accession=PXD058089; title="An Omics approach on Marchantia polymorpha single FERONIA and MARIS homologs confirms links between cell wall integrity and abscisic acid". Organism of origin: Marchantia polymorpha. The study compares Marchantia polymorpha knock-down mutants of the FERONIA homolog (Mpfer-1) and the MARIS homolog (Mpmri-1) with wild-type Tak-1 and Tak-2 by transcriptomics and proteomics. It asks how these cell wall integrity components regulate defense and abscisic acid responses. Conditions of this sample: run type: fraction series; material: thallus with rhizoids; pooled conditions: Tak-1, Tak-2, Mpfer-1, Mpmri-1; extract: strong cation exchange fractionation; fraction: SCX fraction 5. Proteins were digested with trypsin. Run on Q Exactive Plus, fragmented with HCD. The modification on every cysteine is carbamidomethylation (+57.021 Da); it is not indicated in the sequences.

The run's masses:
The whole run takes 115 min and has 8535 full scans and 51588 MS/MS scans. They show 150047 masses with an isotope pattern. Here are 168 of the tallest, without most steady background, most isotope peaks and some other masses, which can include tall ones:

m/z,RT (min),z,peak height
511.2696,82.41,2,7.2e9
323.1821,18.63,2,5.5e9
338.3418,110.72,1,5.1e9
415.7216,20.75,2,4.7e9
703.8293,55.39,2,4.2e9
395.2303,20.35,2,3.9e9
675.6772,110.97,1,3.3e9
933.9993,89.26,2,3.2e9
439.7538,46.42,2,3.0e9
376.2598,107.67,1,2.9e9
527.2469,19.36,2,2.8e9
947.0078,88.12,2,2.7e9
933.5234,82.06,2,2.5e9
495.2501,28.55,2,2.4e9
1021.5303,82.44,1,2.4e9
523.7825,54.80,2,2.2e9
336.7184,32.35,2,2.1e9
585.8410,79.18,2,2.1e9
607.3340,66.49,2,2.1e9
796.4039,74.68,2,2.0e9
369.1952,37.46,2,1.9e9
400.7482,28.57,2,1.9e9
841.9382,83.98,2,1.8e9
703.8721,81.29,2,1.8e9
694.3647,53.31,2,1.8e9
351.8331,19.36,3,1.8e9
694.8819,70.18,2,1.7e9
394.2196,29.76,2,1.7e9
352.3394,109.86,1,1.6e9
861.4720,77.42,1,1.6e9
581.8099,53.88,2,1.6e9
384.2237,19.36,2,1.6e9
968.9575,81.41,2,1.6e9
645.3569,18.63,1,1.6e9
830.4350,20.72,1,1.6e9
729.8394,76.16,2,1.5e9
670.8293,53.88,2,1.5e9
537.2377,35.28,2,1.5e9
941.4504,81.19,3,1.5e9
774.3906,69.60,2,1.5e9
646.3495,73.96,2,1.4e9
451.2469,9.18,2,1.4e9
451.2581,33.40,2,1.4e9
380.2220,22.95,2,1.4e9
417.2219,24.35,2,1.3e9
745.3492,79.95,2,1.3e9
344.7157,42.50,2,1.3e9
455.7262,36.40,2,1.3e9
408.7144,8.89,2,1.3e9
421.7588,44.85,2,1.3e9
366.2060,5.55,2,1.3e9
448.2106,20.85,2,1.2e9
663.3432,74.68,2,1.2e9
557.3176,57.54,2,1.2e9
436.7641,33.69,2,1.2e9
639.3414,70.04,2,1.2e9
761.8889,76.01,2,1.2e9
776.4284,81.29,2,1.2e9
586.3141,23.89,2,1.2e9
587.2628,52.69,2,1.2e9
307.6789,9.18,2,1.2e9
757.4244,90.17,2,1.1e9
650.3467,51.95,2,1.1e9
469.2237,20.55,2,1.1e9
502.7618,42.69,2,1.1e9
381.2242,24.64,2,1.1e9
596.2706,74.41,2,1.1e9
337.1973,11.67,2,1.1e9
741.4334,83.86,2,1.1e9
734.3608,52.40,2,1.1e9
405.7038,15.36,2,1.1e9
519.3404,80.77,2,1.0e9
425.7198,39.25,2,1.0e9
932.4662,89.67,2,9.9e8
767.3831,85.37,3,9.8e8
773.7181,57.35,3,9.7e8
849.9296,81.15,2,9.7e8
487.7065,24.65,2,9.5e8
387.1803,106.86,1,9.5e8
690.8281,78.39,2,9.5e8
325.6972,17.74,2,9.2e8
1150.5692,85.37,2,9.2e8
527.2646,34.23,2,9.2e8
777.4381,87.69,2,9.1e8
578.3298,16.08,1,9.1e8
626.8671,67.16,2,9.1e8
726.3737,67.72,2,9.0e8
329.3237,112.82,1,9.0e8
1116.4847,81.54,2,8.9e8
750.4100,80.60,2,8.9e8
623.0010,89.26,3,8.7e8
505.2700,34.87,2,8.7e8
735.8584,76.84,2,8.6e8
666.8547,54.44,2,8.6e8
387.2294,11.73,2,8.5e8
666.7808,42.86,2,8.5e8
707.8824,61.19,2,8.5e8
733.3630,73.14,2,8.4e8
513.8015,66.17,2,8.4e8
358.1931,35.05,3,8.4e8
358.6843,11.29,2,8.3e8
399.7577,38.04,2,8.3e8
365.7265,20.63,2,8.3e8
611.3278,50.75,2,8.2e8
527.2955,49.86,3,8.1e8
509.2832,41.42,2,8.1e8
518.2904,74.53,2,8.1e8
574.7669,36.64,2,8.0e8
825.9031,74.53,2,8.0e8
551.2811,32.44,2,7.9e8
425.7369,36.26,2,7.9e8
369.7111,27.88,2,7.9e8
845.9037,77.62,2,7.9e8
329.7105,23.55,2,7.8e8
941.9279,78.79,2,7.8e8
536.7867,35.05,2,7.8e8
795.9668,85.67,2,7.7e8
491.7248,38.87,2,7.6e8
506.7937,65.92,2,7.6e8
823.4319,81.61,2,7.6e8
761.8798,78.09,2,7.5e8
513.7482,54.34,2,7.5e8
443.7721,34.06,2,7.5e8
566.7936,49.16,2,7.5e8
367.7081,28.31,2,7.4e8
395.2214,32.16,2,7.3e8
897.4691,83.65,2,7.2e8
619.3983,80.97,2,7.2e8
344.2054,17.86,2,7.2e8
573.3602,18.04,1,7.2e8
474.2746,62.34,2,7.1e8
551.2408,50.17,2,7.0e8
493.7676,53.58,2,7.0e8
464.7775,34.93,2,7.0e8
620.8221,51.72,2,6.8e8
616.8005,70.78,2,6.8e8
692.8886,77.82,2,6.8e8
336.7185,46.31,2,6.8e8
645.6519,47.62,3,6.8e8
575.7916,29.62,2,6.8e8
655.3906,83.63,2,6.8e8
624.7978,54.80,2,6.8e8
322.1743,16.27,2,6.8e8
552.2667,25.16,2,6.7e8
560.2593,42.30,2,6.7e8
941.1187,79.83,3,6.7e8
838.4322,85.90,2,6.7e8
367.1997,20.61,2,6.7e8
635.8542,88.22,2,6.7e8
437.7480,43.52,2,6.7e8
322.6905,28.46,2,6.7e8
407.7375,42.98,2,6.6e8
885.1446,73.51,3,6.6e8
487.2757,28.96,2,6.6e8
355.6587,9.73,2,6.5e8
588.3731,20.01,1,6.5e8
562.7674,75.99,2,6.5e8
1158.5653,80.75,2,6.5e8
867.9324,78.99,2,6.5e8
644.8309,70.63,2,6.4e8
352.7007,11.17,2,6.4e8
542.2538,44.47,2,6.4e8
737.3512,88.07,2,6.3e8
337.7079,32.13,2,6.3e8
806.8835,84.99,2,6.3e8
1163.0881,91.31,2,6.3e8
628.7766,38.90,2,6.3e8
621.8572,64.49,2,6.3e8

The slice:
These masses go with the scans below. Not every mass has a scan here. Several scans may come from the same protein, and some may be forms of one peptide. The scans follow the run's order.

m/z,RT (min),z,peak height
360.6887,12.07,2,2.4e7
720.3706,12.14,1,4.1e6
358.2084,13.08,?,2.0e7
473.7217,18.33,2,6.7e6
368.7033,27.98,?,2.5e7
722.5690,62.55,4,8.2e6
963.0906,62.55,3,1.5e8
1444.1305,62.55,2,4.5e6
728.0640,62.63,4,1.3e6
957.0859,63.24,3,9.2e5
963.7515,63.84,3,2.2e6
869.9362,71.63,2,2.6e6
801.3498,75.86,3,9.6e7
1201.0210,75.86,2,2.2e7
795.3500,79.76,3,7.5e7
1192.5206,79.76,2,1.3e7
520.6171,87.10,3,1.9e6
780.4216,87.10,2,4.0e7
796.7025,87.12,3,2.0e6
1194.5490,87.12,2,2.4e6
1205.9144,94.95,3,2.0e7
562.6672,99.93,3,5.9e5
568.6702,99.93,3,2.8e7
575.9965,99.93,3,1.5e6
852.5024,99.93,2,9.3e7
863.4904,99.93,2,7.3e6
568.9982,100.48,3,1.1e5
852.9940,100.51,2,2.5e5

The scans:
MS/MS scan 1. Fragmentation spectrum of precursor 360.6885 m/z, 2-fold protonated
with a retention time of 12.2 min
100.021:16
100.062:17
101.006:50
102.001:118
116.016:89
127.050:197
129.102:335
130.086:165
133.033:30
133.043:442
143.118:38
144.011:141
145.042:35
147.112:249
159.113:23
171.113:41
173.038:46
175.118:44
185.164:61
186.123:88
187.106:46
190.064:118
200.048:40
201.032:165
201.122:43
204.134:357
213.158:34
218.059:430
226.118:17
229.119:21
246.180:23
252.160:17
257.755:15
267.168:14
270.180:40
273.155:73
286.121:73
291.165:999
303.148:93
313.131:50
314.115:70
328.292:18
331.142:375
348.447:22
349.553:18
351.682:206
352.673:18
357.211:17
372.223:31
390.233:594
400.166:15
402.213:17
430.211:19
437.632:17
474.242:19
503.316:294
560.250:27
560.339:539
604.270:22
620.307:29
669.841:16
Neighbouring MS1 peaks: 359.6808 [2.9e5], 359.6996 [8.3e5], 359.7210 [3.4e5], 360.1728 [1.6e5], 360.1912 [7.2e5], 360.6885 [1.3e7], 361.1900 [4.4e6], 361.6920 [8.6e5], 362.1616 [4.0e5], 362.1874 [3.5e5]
Best match: CGLVSGK (near certain, 99%)
Protein: Phospholipase D (Mp_3g10710, A0AAF6AZG3)
Peak identities:
- 129.102: y1-H2O
- 130.086: y1-NH3
- 133.043: a1
- 143.118: int GL-CO
- 147.112: y1
- 171.113: int GL
- 185.164: int LV-CO
- 186.123: y2-H2O
- 187.106: y2-NH3
- 190.064: a2
- 200.048: b2-H2O
- 204.134: y2
- 213.158: int LV
- 218.059: b2
- 252.160: y5++
- 270.180: int GLV
- 273.155: y3-H2O
- 291.165: y3
- 303.148: a3
- 313.131: b3-H2O
- 331.142: b3
- 351.682: p-H2O++
- 357.211: int GLVS
- 372.223: y4-H2O
- 390.233: y4
- 402.213: a4
- 430.211: b4
- 503.316: y5
- 560.339: y6

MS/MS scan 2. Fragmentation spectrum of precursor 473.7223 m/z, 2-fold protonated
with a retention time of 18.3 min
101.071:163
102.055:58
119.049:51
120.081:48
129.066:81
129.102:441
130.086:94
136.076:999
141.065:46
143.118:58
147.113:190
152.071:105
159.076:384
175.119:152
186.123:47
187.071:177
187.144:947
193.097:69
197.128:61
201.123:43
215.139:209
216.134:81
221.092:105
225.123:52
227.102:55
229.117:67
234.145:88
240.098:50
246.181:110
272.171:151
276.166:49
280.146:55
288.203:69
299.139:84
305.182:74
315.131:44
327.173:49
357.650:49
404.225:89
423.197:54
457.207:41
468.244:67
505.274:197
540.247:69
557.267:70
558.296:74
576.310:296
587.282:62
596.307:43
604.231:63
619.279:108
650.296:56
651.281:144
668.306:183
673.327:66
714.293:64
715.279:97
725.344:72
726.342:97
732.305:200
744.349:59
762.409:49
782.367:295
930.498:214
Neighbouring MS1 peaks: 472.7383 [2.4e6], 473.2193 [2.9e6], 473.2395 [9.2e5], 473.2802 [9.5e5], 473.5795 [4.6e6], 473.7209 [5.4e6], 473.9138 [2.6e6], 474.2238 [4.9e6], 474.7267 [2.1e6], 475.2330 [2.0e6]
Best match: TLQM(ox)M(ox)YK (likely, 80%); or other (long shot, 20%)
Protein: Phospholipase D (Mp_3g10710, A0AAF6AZG3), if the peptide is right
Peak identities:
- 101.071: imm Q
- 129.102: y1-H2O
- 130.086: y1-NH3
- 136.076: imm Y
- 147.113: y1
- 187.144: a2
- 197.128: b2-H2O
- 215.139: b2
- 423.197: y6++
- 457.207: y3
- 540.247: y4-CH4SO
- 668.306: y5-CH4SO
- 715.279: y5-NH3
- 732.305: y5
Probably co-isolated: DASSKPASVATQTR [z=3] - y1 175.119, b2 187.071, y2 276.166, y3 404.225, y4 505.274, y5 576.310, b8 744.349, y7 762.409, y9 930.498

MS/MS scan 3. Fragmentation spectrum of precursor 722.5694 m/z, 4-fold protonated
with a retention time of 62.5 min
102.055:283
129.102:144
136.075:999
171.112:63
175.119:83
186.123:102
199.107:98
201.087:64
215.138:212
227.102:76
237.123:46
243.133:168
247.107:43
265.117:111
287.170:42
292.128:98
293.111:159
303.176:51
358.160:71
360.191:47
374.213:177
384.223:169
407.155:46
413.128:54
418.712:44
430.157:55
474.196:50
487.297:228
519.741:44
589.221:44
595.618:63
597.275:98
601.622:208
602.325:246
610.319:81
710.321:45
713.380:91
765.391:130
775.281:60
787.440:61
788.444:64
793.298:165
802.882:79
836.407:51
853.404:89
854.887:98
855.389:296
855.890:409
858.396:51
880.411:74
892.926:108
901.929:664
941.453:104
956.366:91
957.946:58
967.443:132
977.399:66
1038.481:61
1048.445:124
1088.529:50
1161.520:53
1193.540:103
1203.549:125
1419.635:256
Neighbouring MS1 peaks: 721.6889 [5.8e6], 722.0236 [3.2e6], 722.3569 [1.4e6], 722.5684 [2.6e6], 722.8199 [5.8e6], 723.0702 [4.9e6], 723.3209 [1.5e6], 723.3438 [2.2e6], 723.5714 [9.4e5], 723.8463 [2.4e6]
Best match: EAYQDGEYEPTGKPEPESDYDLAQR (near certain, 99%)
Protein: Phospholipase D (Mp_3g10710, A0AAF6AZG3)
Peak identities:
- 102.055: a1
- 136.075: imm Y
- 171.112: int PT-CO
- 175.119: y1
- 186.123: int GK
- 199.107: int PT
- 201.087: b2
- 227.102: int EP
- 265.117: int EY-CO
- 287.170: int TGK
- 292.128: int YQ
- 293.111: int EY
- 303.176: y2
- 374.213: y3
- 384.223: int PTGK
- 407.155: int YQD
- 430.157: int QDGE
- 474.196: b4-H2O
- 487.297: y4
- 589.221: b5-H2O
- 597.275: y10++
- 601.622: y16+++
- 602.325: y5
- 610.319: int PTGKPE
- 710.321: y12++
- 765.391: y6
- 775.281: b7-H2O
- 793.298: b7
- 802.882: y14++
- 853.404: y15++
- 880.411: y7
- 892.926: y16-H2O++
- 901.929: y16++
- 956.366: b8
- 967.443: y8
- 1193.540: y10
- 1419.635: y12

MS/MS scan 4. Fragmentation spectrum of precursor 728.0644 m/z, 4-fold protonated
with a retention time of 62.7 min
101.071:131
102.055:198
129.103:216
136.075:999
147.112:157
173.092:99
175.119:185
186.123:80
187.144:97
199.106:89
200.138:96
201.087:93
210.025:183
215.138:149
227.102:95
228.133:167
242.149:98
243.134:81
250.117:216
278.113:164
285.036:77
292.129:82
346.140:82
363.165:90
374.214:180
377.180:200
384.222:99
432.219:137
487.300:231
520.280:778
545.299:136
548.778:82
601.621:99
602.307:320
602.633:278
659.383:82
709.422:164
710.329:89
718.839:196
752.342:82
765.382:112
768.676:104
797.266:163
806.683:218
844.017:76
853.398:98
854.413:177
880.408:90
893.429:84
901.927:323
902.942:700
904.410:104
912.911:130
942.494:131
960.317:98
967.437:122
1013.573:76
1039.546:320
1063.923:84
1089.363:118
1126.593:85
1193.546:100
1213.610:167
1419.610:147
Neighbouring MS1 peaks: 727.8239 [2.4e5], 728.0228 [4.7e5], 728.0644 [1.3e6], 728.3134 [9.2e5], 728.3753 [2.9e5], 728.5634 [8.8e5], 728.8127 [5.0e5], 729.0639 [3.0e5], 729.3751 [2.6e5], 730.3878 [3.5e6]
Against scan 3, the neutral mass is about 21.98 Da heavier. Shared peaks include scan 3's y7, y8, y10, y12, y12++, y15++, y16++ and y16+++.
Best match: EAYQDGEYEPTGKPEPESDYDLAQR + a sodium ion in place of a proton (+21.982 Da) (site open) (very likely, 90%)
Protein: Phospholipase D (Mp_3g10710, A0AAF6AZG3)
Peak identities:
- 101.071: imm Q
- 102.055: a1
- 136.075: imm Y
- 173.092: a2
- 175.119: y1
- 201.087: b2
- 346.140: b3-H2O
- 363.165: int AYQ
- 374.214: y3
- 384.222: int PTGK
- 487.300: y4
- 601.621: y16+++
- 710.329: y12++
- 765.382: y6
- 797.266: b7-H2O
- 806.683: y21+++
- 853.398: y15++
- 880.408: y7
- 893.429: y16-NH3++
- 901.927: y16++
- 960.317: b8-H2O
- 967.437: y8
- 1063.923: b19-H2O++
- 1089.363: b9-H2O
- 1193.546: y10
- 1419.610: y12

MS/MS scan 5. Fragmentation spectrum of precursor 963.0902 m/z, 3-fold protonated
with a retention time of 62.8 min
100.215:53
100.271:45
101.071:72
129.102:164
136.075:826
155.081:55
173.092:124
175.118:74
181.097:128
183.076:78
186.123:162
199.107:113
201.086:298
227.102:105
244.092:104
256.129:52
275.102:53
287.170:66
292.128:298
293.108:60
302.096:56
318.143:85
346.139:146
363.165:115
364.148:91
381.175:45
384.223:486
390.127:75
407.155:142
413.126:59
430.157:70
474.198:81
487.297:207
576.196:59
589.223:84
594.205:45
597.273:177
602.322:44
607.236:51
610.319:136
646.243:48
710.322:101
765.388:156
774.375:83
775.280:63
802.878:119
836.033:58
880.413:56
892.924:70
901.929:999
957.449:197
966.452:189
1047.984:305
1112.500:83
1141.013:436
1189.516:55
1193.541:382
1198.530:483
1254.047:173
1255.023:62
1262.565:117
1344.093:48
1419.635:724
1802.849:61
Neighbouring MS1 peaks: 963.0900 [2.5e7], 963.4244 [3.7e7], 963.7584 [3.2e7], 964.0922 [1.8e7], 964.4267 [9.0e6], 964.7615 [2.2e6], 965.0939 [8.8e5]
Same neutral mass as scan 3, in a different charge state and at about the same time. Recurring here: scan 3's y6, y7, y10, y10++, y12, y12++, y14++ and y16++.
Best match: EAYQDGEYEPTGKPEPESDYDLAQR (near certain, 99%)
Protein: Phospholipase D (Mp_3g10710, A0AAF6AZG3)
Peak identities:
- 101.071: imm Q
- 136.075: imm Y
- 173.092: a2
- 175.118: y1
- 181.097: int PT-H2O
- 183.076: b2-H2O
- 186.123: int GK
- 199.107: int PT
- 201.086: b2
- 227.102: int EP
- 244.092: int QD
- 256.129: int PTG
- 287.170: int TGK
- 292.128: int YQ
- 302.096: int DGE
- 346.139: b3-H2O
- 363.165: int AYQ
- 364.148: b3
- 384.223: int PTGK
- 407.155: int YQD
- 430.157: int QDGE
- 474.198: b4-H2O
- 487.297: y4
- 589.223: b5-H2O
- 597.273: y10++
- 602.322: y5
- 607.236: b5
- 610.319: int PTGKPE
- 646.243: b6-H2O
- 710.322: y12++
- 765.388: y6
- 774.375: y13++
- 775.280: b7-H2O
- 802.878: y14++
- 880.413: y7
- 892.924: y16-H2O++
- 901.929: y16++
- 957.449: y17-H2O++
- 966.452: y17++
- 1047.984: y18++
- 1112.500: y19++
- 1141.013: y20++
- 1189.516: y21-H2O++
- 1193.541: y10
- 1198.530: y21++
- 1254.047: y22-NH3++
- 1262.565: y22++
- 1344.093: y23++
- 1419.635: y12
- 1802.849: y16

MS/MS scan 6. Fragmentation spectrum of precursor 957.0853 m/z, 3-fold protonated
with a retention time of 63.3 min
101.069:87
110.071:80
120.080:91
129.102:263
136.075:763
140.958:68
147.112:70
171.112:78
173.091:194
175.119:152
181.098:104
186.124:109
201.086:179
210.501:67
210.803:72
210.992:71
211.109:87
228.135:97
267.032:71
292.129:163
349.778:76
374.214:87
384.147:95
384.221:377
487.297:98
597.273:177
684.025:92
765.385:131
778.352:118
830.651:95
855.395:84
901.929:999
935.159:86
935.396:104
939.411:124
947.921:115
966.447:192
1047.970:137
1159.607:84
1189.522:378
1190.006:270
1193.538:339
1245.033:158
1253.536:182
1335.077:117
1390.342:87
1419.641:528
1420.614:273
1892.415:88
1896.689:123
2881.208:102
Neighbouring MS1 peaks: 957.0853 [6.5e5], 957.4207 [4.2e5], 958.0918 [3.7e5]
Against scan 3, the neutral mass is about 18.01 Da lighter. Shared peaks include scan 3's y1, y3, y4, y6, y10, y10++, y12 and y16++.
Best match: EAYQD(-h2o)GEYEPTGKPEPESDYDLAQR (likely, 70%); or EAYQDGE(-h2o)YEPTGKPEPESDYDLAQR (long shot, 15%)
Protein: Phospholipase D (Mp_3g10710, A0AAF6AZG3)
Peak identities, taking the likeliest candidate:
- 101.069: imm Q
- 136.075: imm Y
- 173.091: a2
- 175.119: y1
- 186.124: int GK
- 201.086: b2
- 292.129: int YQ
- 374.214: y3
- 384.221: int PTGK
- 487.297: y4
- 597.273: y10++
- 765.385: y6
- 901.929: y16++
- 966.447: y17++
- 1047.970: y18++
- 1189.522: y21++
- 1193.538: y10
- 1245.033: y22-NH3++
- 1253.536: y22++
- 1335.077: y23++
- 1419.641: y12

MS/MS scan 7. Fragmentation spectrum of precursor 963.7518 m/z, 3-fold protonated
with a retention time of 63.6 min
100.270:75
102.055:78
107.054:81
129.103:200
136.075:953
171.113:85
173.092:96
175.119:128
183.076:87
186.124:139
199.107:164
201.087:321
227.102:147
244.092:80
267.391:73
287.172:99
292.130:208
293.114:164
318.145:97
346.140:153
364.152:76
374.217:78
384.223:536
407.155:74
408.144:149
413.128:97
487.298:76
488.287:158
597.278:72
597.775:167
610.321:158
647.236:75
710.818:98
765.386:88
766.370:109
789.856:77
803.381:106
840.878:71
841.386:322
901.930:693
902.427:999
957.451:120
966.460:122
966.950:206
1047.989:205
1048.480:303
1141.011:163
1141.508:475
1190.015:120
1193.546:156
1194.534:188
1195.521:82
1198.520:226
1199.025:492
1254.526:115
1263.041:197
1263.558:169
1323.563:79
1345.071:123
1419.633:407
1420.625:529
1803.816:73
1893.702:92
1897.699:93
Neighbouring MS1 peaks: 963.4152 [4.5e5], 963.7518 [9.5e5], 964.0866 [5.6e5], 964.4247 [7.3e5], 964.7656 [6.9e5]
Best match: EAYQDGEYEPTGKPEPESDYDLAQ(deam)R as its M+1 isotope (very likely, 90%)
Protein: Phospholipase D (Mp_3g10710, A0AAF6AZG3)
Peak identities:
- 102.055: a1
- 136.075: imm Y
- 171.113: int PT-CO
- 173.092: a2
- 175.119: y1
- 183.076: b2-H2O
- 186.124: int GK
- 199.107: int PT
- 201.087: b2
- 227.102: int EP
- 244.092: int QD
- 287.172: int TGK
- 292.130: int YQ
- 293.114: int EY
- 346.140: b3-H2O
- 364.152: b3
- 384.223: int PTGK
- 407.155: int YQD
- 488.287: y4
- 597.775: y10++
- 610.321: int PTGKPE
- 647.236: b6-NH3
- 710.818: y12++
- 766.370: y6
- 803.381: y14++
- 902.427: y16++
- 966.950: y17++
- 1048.480: y18++
- 1141.508: y20++
- 1190.015: y21-H2O++
- 1194.534: y10
- 1199.025: y21++
- 1254.526: y22-NH3++
- 1263.041: y22++
- 1323.563: y11
- 1420.625: y12
- 1803.816: y16

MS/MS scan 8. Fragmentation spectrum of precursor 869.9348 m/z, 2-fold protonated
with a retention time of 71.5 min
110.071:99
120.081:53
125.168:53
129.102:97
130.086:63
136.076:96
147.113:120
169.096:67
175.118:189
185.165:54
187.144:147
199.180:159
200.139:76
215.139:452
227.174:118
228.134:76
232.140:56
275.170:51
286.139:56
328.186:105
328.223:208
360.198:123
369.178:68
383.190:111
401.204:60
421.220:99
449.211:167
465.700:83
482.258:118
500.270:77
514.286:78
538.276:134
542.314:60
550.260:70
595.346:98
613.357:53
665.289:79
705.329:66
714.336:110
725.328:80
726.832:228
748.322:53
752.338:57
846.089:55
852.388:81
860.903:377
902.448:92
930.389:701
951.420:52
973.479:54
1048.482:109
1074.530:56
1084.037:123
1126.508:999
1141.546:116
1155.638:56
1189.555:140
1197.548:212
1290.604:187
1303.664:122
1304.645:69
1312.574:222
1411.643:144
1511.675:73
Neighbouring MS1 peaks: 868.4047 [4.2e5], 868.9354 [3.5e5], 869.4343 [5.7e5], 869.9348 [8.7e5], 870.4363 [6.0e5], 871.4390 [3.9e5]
Best match: TLIVDAPVPGGDEDGQR (near certain, 99%)
Protein: Phospholipase D (Mp_3g10710, A0AAF6AZG3)
Peak identities:
- 169.096: int AP
- 175.118: y1
- 187.144: a2
- 199.180: int LI-CO
- 215.139: b2
- 227.174: int LI
- 286.139: int VDA
- 328.186: int IVD
- 328.223: b3
- 360.198: y3
- 383.190: int VDAP
- 465.700: y9++
- 542.314: b5
- 595.346: b6-H2O
- 613.357: b6
- 930.389: y9
- 1126.508: y11
- 1197.548: y12
- 1312.574: y13
- 1411.643: y14

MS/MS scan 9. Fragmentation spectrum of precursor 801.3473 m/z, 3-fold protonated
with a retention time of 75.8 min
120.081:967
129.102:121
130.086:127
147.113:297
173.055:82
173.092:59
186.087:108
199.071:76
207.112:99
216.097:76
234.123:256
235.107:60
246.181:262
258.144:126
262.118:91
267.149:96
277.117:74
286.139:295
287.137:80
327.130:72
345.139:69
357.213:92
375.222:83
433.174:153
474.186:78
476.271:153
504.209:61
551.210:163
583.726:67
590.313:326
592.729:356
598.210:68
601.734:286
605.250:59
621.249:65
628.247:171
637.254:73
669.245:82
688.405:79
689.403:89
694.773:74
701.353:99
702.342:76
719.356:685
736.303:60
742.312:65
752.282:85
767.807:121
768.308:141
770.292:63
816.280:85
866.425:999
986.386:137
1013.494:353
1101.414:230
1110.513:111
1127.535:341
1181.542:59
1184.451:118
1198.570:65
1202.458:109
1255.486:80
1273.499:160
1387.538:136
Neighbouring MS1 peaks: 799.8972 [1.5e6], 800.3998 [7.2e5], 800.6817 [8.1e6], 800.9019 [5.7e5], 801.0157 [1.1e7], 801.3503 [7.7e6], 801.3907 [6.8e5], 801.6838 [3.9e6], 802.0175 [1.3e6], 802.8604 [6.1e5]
Best match: DGLM(ox)ATHDEDTANFFENTEVK as its M+2 isotope (near certain, 99%)
Protein: Phospholipase D (Mp_3g10710, A0AAF6AZG3)
Peak identities:
- 120.081: imm F
- 129.102: y1-H2O
- 130.086: y1-NH3
- 147.113: y1
- 173.055: b2
- 173.092: int AT
- 186.087: int AN
- 216.097: int NT
- 234.123: int NF-CO
- 246.181: y2
- 258.144: a3
- 262.118: int NF
- 277.117: int FE
- 286.139: b3
- 327.130: int ENT-H2O
- 345.139: int ENT
- 357.213: y3-H2O
- 375.222: y3
- 433.174: b4
- 474.186: int ENTE
- 476.271: y4
- 504.209: b5
- 551.210: b10++
- 590.313: y5
- 592.729: b11-H2O++
- 601.734: b11++
- 628.247: b12-H2O++
- 637.254: b12++
- 719.356: y6
- 742.312: b7
- 767.807: b14++
- 768.308: b14++ isotope
- 866.425: y7
- 986.386: b9
- 1013.494: y8
- 1101.414: b10
- 1110.513: y9-NH3
- 1127.535: y9
- 1181.542: y10-NH3
- 1184.451: b11-H2O
- 1198.570: y10
- 1202.458: b11
- 1255.486: b12-H2O
- 1273.499: b12
- 1387.538: b13

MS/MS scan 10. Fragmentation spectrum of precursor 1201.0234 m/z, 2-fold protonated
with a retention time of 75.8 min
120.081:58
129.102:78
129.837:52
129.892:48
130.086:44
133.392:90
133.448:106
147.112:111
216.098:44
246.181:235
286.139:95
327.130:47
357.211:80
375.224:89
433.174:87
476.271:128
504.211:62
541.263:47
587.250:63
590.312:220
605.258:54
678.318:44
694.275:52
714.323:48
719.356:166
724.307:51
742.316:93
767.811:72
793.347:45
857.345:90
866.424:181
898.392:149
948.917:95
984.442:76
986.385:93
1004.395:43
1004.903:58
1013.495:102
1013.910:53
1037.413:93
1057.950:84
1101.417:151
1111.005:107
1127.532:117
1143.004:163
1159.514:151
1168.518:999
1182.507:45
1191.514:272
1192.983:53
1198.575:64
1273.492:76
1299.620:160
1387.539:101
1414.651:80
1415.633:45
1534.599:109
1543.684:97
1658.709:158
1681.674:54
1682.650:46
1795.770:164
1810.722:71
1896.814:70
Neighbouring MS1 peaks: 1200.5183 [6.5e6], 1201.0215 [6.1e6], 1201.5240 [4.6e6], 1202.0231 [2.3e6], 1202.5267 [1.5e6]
Best match: DGLM(ox)ATHDEDTANFFENTEVK as its M+1 isotope (near certain, 99%)
Protein: Phospholipase D (Mp_3g10710, A0AAF6AZG3)
Peak identities:
- 120.081: imm F
- 129.102: y1-H2O
- 130.086: y1-NH3
- 147.112: y1
- 216.098: int NT
- 246.181: y2
- 286.139: b3
- 357.211: y3-H2O
- 375.224: y3
- 433.174: b4
- 476.271: y4
- 504.211: b5
- 541.263: b6-CH4SO
- 587.250: b6-H2O
- 590.312: y5
- 605.258: b6
- 678.318: b7-CH4SO
- 694.275: b13++
- 714.323: a7
- 719.356: y6
- 724.307: b7-H2O
- 742.316: b7
- 767.811: b14++
- 793.347: b8-CH4SO
- 857.345: b8
- 866.424: y7
- 898.392: y15++
- 948.917: y16++
- 984.442: y17++
- 986.385: b9
- 1004.395: b18-H2O++
- 1004.903: b18-NH3++
- 1013.495: y8
- 1037.413: b10-CH4SO
- 1057.950: y18++
- 1101.417: b10
- 1111.005: y20-CH4SO++
- 1127.532: y9
- 1143.004: y20++
- 1168.518: p-CH4SO++
- 1191.514: p-H2O++
- 1198.575: y10
- 1273.492: b12
- 1299.620: y11
- 1387.539: b13
- 1414.651: y12
- 1534.599: b14
- 1543.684: y13
- 1658.709: y14
- 1681.674: b15
- 1795.770: y15
- 1810.722: b16
- 1896.814: y16

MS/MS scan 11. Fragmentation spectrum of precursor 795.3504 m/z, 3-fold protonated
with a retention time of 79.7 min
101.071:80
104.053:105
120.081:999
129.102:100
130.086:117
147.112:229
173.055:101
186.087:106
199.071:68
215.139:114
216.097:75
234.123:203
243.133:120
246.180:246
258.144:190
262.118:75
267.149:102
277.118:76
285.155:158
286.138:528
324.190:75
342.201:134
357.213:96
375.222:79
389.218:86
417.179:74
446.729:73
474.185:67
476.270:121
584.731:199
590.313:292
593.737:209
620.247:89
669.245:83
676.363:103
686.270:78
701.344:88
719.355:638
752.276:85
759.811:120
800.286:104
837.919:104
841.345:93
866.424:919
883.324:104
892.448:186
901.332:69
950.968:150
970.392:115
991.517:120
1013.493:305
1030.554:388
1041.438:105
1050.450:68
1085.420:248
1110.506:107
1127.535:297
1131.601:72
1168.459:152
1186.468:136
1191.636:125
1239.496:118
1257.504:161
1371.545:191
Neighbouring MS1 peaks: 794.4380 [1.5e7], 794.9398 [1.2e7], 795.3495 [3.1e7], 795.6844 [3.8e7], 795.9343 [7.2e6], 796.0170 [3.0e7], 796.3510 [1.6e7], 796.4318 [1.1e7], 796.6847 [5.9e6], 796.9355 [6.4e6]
Best match: DGLMATHDEDTANFFENTEVK (near certain, 99%)
Protein: Phospholipase D (Mp_3g10710, A0AAF6AZG3)
Peak identities:
- 104.053: imm M
- 120.081: imm F
- 129.102: y1-H2O
- 130.086: y1-NH3
- 147.112: y1
- 173.055: b2
- 186.087: int AN
- 216.097: int NT
- 234.123: int NF-CO
- 246.180: y2
- 258.144: a3
- 262.118: int NF
- 277.118: int FE
- 286.138: b3
- 357.213: y3-H2O
- 375.222: y3
- 417.179: b4
- 474.185: int ENTE
- 476.270: y4
- 584.731: b11-H2O++
- 590.313: y5
- 593.737: b11++
- 620.247: b12-H2O++
- 686.270: b13++
- 701.344: y6-H2O
- 719.355: y6
- 759.811: b14++
- 841.345: b8
- 866.424: y7
- 970.392: b9
- 1013.493: y8
- 1041.438: y18-NH3++
- 1085.420: b10
- 1110.506: y9-NH3
- 1127.535: y9
- 1168.459: b11-H2O
- 1186.468: b11
- 1239.496: b12-H2O
- 1257.504: b12
- 1371.545: b13

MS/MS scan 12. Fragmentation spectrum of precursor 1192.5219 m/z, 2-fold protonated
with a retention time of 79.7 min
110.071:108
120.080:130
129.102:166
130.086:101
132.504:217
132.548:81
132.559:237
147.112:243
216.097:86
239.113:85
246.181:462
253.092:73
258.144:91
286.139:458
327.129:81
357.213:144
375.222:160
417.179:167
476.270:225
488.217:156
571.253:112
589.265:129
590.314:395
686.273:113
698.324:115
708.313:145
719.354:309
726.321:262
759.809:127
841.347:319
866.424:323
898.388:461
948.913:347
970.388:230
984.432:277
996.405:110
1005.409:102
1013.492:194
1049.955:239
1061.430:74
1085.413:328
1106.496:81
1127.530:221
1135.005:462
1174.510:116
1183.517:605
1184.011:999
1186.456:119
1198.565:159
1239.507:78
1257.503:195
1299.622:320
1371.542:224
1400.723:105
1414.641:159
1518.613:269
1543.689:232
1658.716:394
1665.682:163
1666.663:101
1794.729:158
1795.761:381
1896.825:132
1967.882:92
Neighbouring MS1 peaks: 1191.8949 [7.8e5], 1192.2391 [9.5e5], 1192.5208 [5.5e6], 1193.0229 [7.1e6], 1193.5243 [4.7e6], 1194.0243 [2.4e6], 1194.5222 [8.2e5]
Same neutral mass as scan 11, in a different charge state and at about the same time. Recurring here: that scan's y2, y3, y4, y5, y6, y7, y8 and y9.
Best match: DGLMATHDEDTANFFENTEVK (near certain, 99%)
Protein: Phospholipase D (Mp_3g10710, A0AAF6AZG3)
Peak identities:
- 110.071: imm H
- 120.080: imm F
- 129.102: y1-H2O
- 130.086: y1-NH3
- 147.112: y1
- 216.097: int NT
- 239.113: int TH
- 246.181: y2
- 253.092: int HD
- 258.144: a3
- 286.139: b3
- 357.213: y3-H2O
- 375.222: y3
- 417.179: b4
- 476.270: y4
- 488.217: b5
- 571.253: b6-H2O
- 589.265: b6
- 590.314: y5
- 686.273: b13++
- 698.324: a7
- 708.313: b7-H2O
- 719.354: y6
- 726.321: b7
- 759.809: b14++
- 841.347: b8
- 866.424: y7
- 898.388: y15++
- 948.913: y16++
- 970.388: b9
- 984.432: y17++
- 996.405: b18-H2O++
- 1005.409: b18++
- 1013.492: y8
- 1049.955: y18++
- 1061.430: b19-NH3++
- 1085.413: b10
- 1106.496: y19++
- 1127.530: y9
- 1135.005: y20++
- 1183.517: p-H2O++
- 1184.011: p-NH3++
- 1186.456: b11
- 1198.565: y10
- 1257.503: b12
- 1299.622: y11
- 1371.542: b13
- 1414.641: y12
- 1518.613: b14
- 1543.689: y13
- 1658.716: y14
- 1665.682: b15
- 1794.729: b16
- 1795.761: y15
- 1896.825: y16

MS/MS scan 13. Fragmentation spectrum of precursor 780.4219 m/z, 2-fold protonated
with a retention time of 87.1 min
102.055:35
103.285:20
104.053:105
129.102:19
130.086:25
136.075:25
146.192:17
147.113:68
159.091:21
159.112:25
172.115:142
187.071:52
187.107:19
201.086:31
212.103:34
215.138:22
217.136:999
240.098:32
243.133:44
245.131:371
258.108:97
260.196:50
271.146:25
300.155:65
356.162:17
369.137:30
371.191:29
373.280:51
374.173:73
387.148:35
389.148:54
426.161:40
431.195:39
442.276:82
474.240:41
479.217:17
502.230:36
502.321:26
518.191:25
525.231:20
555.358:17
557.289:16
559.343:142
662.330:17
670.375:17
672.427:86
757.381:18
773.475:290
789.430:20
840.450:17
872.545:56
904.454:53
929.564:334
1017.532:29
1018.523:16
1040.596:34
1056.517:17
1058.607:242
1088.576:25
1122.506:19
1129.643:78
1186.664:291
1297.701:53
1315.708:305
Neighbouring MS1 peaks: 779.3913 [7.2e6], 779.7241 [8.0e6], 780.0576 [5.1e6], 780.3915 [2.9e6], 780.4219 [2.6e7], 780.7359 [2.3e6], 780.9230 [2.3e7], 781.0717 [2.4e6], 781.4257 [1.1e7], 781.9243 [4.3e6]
Best match: MIEGAEGVTLGELLK (near certain, 99%)
Protein: Phospholipase D (Mp_3g10710, A0AAF6AZG3)
Peak identities:
- 102.055: imm E
- 104.053: imm M
- 129.102: y1-H2O
- 130.086: y1-NH3
- 147.113: y1
- 187.071: int EG
- 201.086: int AE
- 215.138: int TL
- 217.136: a2
- 240.098: int EGA-H2O
- 243.133: int IE
- 245.131: b2
- 258.108: int EGA
- 260.196: y2
- 300.155: int IEG
- 356.162: b3-H2O
- 371.191: int IEGA
- 373.280: y3
- 374.173: b3
- 387.148: int EGAE
- 431.195: b4
- 474.240: a5
- 502.230: b5
- 502.321: y4
- 559.343: y5
- 672.427: y6
- 773.475: y7
- 872.545: y8
- 929.564: y9
- 1040.596: y10-H2O
- 1058.607: y10
- 1129.643: y11
- 1186.664: y12
- 1297.701: y13-H2O
- 1315.708: y13

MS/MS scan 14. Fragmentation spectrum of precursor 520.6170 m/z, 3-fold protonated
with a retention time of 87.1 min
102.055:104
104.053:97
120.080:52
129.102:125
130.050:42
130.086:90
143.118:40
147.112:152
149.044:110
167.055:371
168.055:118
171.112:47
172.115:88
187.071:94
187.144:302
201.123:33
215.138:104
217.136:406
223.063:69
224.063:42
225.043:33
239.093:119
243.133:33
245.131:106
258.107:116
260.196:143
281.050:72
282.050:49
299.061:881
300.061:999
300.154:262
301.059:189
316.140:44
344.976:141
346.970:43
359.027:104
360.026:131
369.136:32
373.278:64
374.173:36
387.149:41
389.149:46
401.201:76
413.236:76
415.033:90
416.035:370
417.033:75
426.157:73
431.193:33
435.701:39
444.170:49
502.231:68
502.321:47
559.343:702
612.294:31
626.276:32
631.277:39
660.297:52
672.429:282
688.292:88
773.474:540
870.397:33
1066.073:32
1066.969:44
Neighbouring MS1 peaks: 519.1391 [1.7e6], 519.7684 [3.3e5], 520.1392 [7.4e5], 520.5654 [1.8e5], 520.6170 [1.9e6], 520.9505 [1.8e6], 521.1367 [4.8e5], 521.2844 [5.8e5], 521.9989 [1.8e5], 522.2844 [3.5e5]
Same neutral mass as scan 13, in a different charge state and at about the same time. Recurring here: that scan's b5, y1, y2, y3, y4, y5, y6 and y7.
Best match: MIEGAEGVTLGELLK (near certain, 99%)
Protein: Phospholipase D (Mp_3g10710, A0AAF6AZG3)
Peak identities:
- 102.055: imm E
- 104.053: imm M
- 129.102: y1-H2O
- 130.086: y1-NH3
- 147.112: y1
- 187.144: y3++
- 217.136: a2
- 245.131: b2
- 258.107: int EGA
- 260.196: y2
- 300.154: int IEG
- 373.278: y3
- 374.173: b3
- 387.149: int EGAE
- 401.201: int TLGE
- 413.236: int LGEL
- 431.193: b4
- 502.231: b5
- 502.321: y4
- 559.343: y5
- 631.277: b6
- 660.297: a7
- 672.429: y6
- 688.292: b7
- 773.474: y7
- 870.397: b9-H2O

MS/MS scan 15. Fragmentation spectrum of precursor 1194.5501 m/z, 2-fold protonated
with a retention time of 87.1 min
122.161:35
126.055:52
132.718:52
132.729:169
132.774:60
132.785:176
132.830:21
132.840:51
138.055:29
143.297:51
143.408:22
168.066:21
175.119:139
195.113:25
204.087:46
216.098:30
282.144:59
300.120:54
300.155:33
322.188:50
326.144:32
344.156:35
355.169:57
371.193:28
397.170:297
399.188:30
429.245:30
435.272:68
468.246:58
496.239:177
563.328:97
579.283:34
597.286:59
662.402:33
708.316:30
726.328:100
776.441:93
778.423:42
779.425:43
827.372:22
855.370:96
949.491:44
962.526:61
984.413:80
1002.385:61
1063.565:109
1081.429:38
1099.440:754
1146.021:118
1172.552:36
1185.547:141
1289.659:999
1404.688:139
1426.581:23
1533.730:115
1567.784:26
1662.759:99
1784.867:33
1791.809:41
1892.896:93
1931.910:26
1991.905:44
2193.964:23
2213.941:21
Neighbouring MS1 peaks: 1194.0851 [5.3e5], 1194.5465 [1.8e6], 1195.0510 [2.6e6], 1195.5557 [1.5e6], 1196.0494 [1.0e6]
Best match: PPSDVTEEEDPETWNVQLFR (near certain, 99%)
Protein: Phospholipase D (Mp_3g10710, A0AAF6AZG3)
Peak identities:
- 175.119: y1
- 195.113: b2
- 282.144: b3
- 300.120: int PSD
- 322.188: y2
- 397.170: b4
- 399.188: int PSDV
- 435.272: y3
- 468.246: a5
- 496.239: b5
- 563.328: y4
- 597.286: b6
- 662.402: y5
- 708.316: b7-H2O
- 726.328: b7
- 776.441: y6
- 827.372: a8
- 855.370: b8
- 962.526: y7
- 984.413: b9
- 1063.565: y8
- 1081.429: b10-H2O
- 1099.440: b10
- 1146.021: y19++
- 1185.547: p-H2O++
- 1289.659: y10
- 1404.688: y11
- 1426.581: b13
- 1533.730: y12
- 1662.759: y13
- 1791.809: y14

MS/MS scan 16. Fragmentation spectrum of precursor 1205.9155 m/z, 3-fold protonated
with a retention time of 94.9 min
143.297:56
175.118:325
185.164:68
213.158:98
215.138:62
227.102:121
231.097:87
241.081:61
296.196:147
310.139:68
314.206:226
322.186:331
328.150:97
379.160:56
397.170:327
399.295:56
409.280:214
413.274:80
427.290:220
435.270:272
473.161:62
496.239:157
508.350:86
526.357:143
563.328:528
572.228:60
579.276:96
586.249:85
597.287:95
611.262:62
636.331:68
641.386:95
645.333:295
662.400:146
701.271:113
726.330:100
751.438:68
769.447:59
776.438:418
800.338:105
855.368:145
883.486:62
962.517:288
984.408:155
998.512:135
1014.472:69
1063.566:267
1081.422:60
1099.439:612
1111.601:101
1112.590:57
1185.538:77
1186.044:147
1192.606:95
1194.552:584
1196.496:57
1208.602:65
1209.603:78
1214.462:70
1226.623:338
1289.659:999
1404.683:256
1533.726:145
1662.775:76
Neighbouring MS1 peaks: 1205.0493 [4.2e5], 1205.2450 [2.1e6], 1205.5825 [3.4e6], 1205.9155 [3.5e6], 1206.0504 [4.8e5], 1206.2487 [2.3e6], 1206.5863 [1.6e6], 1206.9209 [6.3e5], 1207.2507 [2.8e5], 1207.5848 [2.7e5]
Best match: LVTIVDQNDIDPPSDVTEEEDPETWNVQLFR as its M+2 isotope (near certain, 99%)
Protein: Phospholipase D (Mp_3g10710, A0AAF6AZG3)
Peak identities:
- 175.118: y1
- 185.164: a2
- 213.158: b2
- 215.138: int TI
- 227.102: int PE
- 231.097: int TE
- 296.196: b3-H2O
- 310.139: int DPP
- 314.206: b3
- 322.186: y2
- 328.150: int PET
- 397.170: int DPPS
- 399.295: a4
- 409.280: b4-H2O
- 413.274: int VTIV
- 427.290: b4
- 435.270: y3
- 473.161: int DQND
- 496.239: int PPSDV
- 508.350: b5-H2O
- 526.357: b5
- 563.328: y4
- 597.287: int PPSDVT
- 636.331: y10-H2O++
- 641.386: b6
- 645.333: y10++
- 662.400: y5
- 751.438: b7-H2O
- 769.447: b7
- 776.438: y6
- 883.486: b8
- 962.517: y7
- 998.512: b9
- 1063.566: y8
- 1111.601: b10
- 1185.538: y20-H2O++
- 1186.044: y20-NH3++
- 1192.606: y9
- 1194.552: y20++
- 1208.602: b11-H2O
- 1209.603: b11-NH3
- 1226.623: b11
- 1289.659: y10
- 1404.683: y11
- 1533.726: y12
- 1662.775: y13

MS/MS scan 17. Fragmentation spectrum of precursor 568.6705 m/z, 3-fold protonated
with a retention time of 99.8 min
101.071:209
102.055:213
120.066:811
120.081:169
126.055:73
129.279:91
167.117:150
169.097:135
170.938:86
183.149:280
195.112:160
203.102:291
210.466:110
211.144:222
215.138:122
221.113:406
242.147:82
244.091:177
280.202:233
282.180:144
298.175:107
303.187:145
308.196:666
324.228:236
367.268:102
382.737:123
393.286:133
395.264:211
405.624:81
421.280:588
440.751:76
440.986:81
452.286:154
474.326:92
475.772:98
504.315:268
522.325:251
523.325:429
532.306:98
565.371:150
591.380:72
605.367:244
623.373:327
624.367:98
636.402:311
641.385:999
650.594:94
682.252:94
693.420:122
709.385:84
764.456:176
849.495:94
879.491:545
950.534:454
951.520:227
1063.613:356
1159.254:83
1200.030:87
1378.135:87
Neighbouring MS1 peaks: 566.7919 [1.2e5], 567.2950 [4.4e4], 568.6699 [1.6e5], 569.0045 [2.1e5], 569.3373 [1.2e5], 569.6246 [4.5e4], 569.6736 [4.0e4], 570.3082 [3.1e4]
Best match: APILGALQDALPPILTT (near certain, 99%)
Protein: Phospholipase D (Mp_3g10710, A0AAF6AZG3)
Peak identities:
- 101.071: imm Q
- 102.055: y1-H2O
- 120.066: y1
- 167.117: int PP-CO
- 169.097: b2
- 183.149: int PI-CO
- 195.112: int PP
- 203.102: y2-H2O
- 211.144: int PI
- 215.138: int LT
- 221.113: y2
- 242.147: int LQ
- 244.091: int QD
- 282.180: b3
- 308.196: int LPP
- 324.228: int PIL
- 367.268: a4
- 395.264: b4
- 421.280: int LPPI
- 452.286: b5
- 522.325: int PPILT
- 523.325: b6
- 565.371: int PILGAL
- 623.373: y6-H2O
- 636.402: b7
- 641.385: y6
- 879.491: b9
- 950.534: b10
- 1063.613: b11

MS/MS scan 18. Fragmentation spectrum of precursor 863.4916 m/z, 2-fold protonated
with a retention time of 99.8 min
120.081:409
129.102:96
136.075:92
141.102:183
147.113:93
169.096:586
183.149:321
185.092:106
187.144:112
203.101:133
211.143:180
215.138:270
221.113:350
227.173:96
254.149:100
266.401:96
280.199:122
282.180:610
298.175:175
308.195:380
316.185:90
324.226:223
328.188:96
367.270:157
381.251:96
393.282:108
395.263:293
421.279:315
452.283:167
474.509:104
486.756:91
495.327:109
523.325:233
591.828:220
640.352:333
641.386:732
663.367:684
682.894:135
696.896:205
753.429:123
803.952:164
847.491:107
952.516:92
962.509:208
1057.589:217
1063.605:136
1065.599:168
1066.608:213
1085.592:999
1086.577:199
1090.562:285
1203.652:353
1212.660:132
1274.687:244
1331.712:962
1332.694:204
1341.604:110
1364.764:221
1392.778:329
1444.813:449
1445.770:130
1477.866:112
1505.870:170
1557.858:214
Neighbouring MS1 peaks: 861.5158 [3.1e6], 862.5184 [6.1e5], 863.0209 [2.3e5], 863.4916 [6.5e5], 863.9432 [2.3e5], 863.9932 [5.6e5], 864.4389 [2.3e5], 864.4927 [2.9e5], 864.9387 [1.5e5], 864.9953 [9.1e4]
Relative to scan 17, the neutral mass is about 21.98 Da heavier. Recurring here: scan 17's b2, b3, b4, b5, b6, y2 and y6. Shifted by that mass: that scan's b11 to 1085.592.
Best match: APILGALQDALPPILTT with a sodium ion in place of a proton (+21.982 Da) (unlocalised) (very likely, 90%)
Protein: Phospholipase D (Mp_3g10710, A0AAF6AZG3)
Peak identities:
- 141.102: a2
- 169.096: b2
- 183.149: int PI-CO
- 187.144: int LT-CO
- 203.101: y2-H2O
- 211.143: int PI
- 215.138: int LT
- 221.113: y2
- 227.173: int IL
- 282.180: b3
- 308.195: int LPP
- 316.185: y3-H2O
- 324.226: int PIL
- 367.270: a4
- 381.251: int PILG
- 395.263: b4
- 421.279: int LPPI
- 452.283: b5
- 495.327: a6
- 523.325: b6
- 641.386: y6
- 962.509: y9
- 1057.589: a11
- 1085.592: b11
- 1090.562: y10
- 1203.652: y11
- 1274.687: y12
- 1331.712: y13
- 1392.778: b14
- 1444.813: y14
- 1477.866: a15
- 1505.870: b15
- 1557.858: y15

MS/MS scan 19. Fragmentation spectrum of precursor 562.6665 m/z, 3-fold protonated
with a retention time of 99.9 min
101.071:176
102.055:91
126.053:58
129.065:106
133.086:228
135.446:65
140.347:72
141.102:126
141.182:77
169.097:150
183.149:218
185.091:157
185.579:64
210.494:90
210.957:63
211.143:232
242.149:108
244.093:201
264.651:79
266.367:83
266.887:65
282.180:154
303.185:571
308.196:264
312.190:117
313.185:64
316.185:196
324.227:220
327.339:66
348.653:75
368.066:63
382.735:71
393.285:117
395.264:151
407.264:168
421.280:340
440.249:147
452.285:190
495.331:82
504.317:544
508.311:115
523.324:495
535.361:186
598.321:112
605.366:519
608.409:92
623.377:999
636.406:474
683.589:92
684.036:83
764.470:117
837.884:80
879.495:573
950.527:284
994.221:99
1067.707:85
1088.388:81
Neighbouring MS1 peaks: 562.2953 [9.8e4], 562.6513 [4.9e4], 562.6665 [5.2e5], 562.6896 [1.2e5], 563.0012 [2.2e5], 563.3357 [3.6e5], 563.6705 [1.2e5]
Compared with scan 17, the neutral mass is about 18.01 Da lighter. Shared peaks include that scan's b2, b3, b4, b5, b6, b7, b9 and b10. Moved by the same mass: scan 17's y1 to 102.055, y6 to 623.377.
Best match: APILGALQDALPPILTT(-h2o) (likely, 70%); or APILGALQDALPPILT(-h2o)T (long shot, 20%)
Protein: Phospholipase D (Mp_3g10710, A0AAF6AZG3)
Peak identities, taking the likeliest candidate:
- 101.071: imm Q
- 102.055: y1
- 129.065: int GA
- 141.102: a2
- 169.097: b2
- 183.149: int PI-CO
- 185.091: y2-H2O
- 211.143: int PI
- 242.149: int LQ
- 244.093: int QD
- 282.180: b3
- 308.196: int LPP
- 313.185: int ALQ
- 316.185: y3
- 324.227: int PIL
- 395.264: b4
- 421.280: int LPPI
- 452.285: b5
- 495.331: a6
- 508.311: y5-H2O
- 523.324: b6
- 605.366: y6-H2O
- 608.409: a7
- 623.377: y6
- 636.406: b7
- 764.470: b8
- 879.495: b9
- 950.527: b10

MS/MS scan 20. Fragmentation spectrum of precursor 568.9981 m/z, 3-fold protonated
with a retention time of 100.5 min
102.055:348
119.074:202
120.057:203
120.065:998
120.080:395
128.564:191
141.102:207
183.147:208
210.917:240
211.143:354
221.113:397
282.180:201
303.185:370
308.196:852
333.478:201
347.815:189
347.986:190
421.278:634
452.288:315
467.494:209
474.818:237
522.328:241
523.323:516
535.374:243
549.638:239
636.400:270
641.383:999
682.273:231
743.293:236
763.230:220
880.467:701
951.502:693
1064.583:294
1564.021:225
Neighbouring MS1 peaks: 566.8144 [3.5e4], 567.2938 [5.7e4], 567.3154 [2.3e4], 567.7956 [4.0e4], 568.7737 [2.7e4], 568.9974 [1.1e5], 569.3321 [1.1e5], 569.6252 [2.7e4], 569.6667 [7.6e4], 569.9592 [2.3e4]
Compared with scan 17, this peptide measures about 0.98 Da heavier. Recurring here: that scan's b3, b5, b6, b7, y1, y2 and y6. Moved by the same mass: scan 17's b9 to 880.467, b10 to 951.502, b11 to 1064.583.
Best match: APILGALQ(deam)DALPPILTT (very likely, 95%)
Protein: Phospholipase D (Mp_3g10710, A0AAF6AZG3)
Peak identities:
- 102.055: y1-H2O
- 120.065: y1
- 141.102: a2
- 183.147: int PI-CO
- 211.143: int PI
- 221.113: y2
- 282.180: b3
- 308.196: int LPP
- 421.278: int LPPI
- 452.288: b5
- 522.328: int PPILT
- 523.323: b6
- 636.400: b7
- 641.383: y6
- 880.467: b9
- 951.502: b10
- 1064.583: b11

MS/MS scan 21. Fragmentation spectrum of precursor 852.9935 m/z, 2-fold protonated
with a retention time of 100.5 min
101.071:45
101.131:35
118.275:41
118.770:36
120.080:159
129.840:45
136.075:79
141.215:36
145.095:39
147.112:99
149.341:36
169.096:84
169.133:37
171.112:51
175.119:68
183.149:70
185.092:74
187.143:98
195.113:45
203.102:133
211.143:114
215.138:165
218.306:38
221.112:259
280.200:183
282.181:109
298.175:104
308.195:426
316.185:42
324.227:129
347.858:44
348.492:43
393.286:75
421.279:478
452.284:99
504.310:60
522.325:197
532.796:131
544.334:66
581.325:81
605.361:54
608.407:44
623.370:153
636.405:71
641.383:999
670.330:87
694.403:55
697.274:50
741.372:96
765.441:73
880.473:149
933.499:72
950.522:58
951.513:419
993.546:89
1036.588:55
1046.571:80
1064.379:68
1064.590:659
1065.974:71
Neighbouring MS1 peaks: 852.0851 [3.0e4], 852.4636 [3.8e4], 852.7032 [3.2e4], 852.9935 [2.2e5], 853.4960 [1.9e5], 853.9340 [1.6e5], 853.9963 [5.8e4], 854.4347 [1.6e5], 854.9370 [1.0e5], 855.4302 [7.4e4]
Same neutral mass as scan 20, in a different charge state and at about the same time. Shared peaks include scan 20's b3, b5, b7, b9, b10, b11, y2 and y6.
Best match: APILGALQ(deam)DALPPILTT (near certain, 99%)
Protein: Phospholipase D (Mp_3g10710, A0AAF6AZG3)
Peak identities:
- 169.096: b2
- 171.112: int LG
- 183.149: int PI-CO
- 187.143: int LT-CO
- 195.113: int PP
- 203.102: y2-H2O
- 211.143: int PI
- 215.138: int LT
- 221.112: y2
- 282.181: b3
- 308.195: int LPP
- 316.185: y3-H2O
- 324.227: int PIL
- 421.279: int LPPI
- 452.284: b5
- 522.325: int PPILT
- 544.334: y5
- 608.407: a7
- 623.370: y6-H2O
- 636.405: b7
- 641.383: y6
- 765.441: b8
- 880.473: b9
- 933.499: b10-H2O
- 951.513: b10
- 1046.571: b11-H2O
- 1064.590: b11

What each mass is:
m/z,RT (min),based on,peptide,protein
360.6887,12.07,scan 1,CGLVSGK,Phospholipase D (A0AAF6AZG3)
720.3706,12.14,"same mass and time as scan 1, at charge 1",CGLVSGK,Phospholipase D (A0AAF6AZG3)
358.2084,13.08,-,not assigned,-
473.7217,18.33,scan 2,TLQM(ox)M(ox)YK (uncertain),"Phospholipase D (A0AAF6AZG3), if the peptide is right"
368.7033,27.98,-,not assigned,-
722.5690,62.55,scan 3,EAYQDGEYEPTGKPEPESDYDLAQR,Phospholipase D (A0AAF6AZG3)
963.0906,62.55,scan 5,EAYQDGEYEPTGKPEPESDYDLAQR,Phospholipase D (A0AAF6AZG3)
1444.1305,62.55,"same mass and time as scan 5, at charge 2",EAYQDGEYEPTGKPEPESDYDLAQR,Phospholipase D (A0AAF6AZG3)
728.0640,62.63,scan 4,EAYQDGEYEPTGKPEPESDYDLAQR + a sodium ion in place of a proton (+21.982 Da) (site open),Phospholipase D (A0AAF6AZG3)
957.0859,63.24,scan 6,EAYQD(-h2o)GEYEPTGKPEPESDYDLAQR (site uncertain),Phospholipase D (A0AAF6AZG3)
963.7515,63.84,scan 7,EAYQDGEYEPTGKPEPESDYDLAQ(deam)R as its M+1 isotope,Phospholipase D (A0AAF6AZG3)
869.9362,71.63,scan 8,TLIVDAPVPGGDEDGQR,Phospholipase D (A0AAF6AZG3)
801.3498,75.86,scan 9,DGLM(ox)ATHDEDTANFFENTEVK as its M+2 isotope,Phospholipase D (A0AAF6AZG3)
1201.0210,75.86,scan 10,DGLM(ox)ATHDEDTANFFENTEVK as its M+1 isotope,Phospholipase D (A0AAF6AZG3)
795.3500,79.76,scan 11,DGLMATHDEDTANFFENTEVK,Phospholipase D (A0AAF6AZG3)
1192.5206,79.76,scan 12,DGLMATHDEDTANFFENTEVK,Phospholipase D (A0AAF6AZG3)
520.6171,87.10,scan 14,MIEGAEGVTLGELLK,Phospholipase D (A0AAF6AZG3)
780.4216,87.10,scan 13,MIEGAEGVTLGELLK,Phospholipase D (A0AAF6AZG3)
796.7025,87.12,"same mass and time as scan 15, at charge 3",PPSDVTEEEDPETWNVQLFR,Phospholipase D (A0AAF6AZG3)
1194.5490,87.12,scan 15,PPSDVTEEEDPETWNVQLFR,Phospholipase D (A0AAF6AZG3)
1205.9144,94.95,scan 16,LVTIVDQNDIDPPSDVTEEEDPETWNVQLFR as its M+2 isotope,Phospholipase D (A0AAF6AZG3)
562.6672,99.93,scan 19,APILGALQDALPPILTT(-h2o) (site uncertain),Phospholipase D (A0AAF6AZG3)
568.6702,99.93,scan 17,APILGALQDALPPILTT,Phospholipase D (A0AAF6AZG3)
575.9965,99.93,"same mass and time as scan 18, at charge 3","APILGALQDALPPILTT plus a sodium ion in place of a proton (+21.982 Da), site not determined",Phospholipase D (A0AAF6AZG3)
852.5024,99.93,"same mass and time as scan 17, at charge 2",APILGALQDALPPILTT,Phospholipase D (A0AAF6AZG3)
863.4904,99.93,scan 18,"APILGALQDALPPILTT and a sodium ion in place of a proton (+21.982 Da), position not fixed by the fragments",Phospholipase D (A0AAF6AZG3)
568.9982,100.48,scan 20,APILGALQ(deam)DALPPILTT,Phospholipase D (A0AAF6AZG3)
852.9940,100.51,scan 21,APILGALQ(deam)DALPPILTT,Phospholipase D (A0AAF6AZG3)

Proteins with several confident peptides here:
- Scans 1, 3, 4, 5, 6, 7, 8, 9, 10, 11, 12, 13, 14, 15, 16, 17, 18, 19, 20 and 21: 8 peptides of Phospholipase D (Mp_3g10710, A0AAF6AZG3). These scans cover residues 250-264, 290-310, 340-356, 445-475, 494-500, 630-654 and 796-812 of its 812 residues. Scan 2 may belong here too.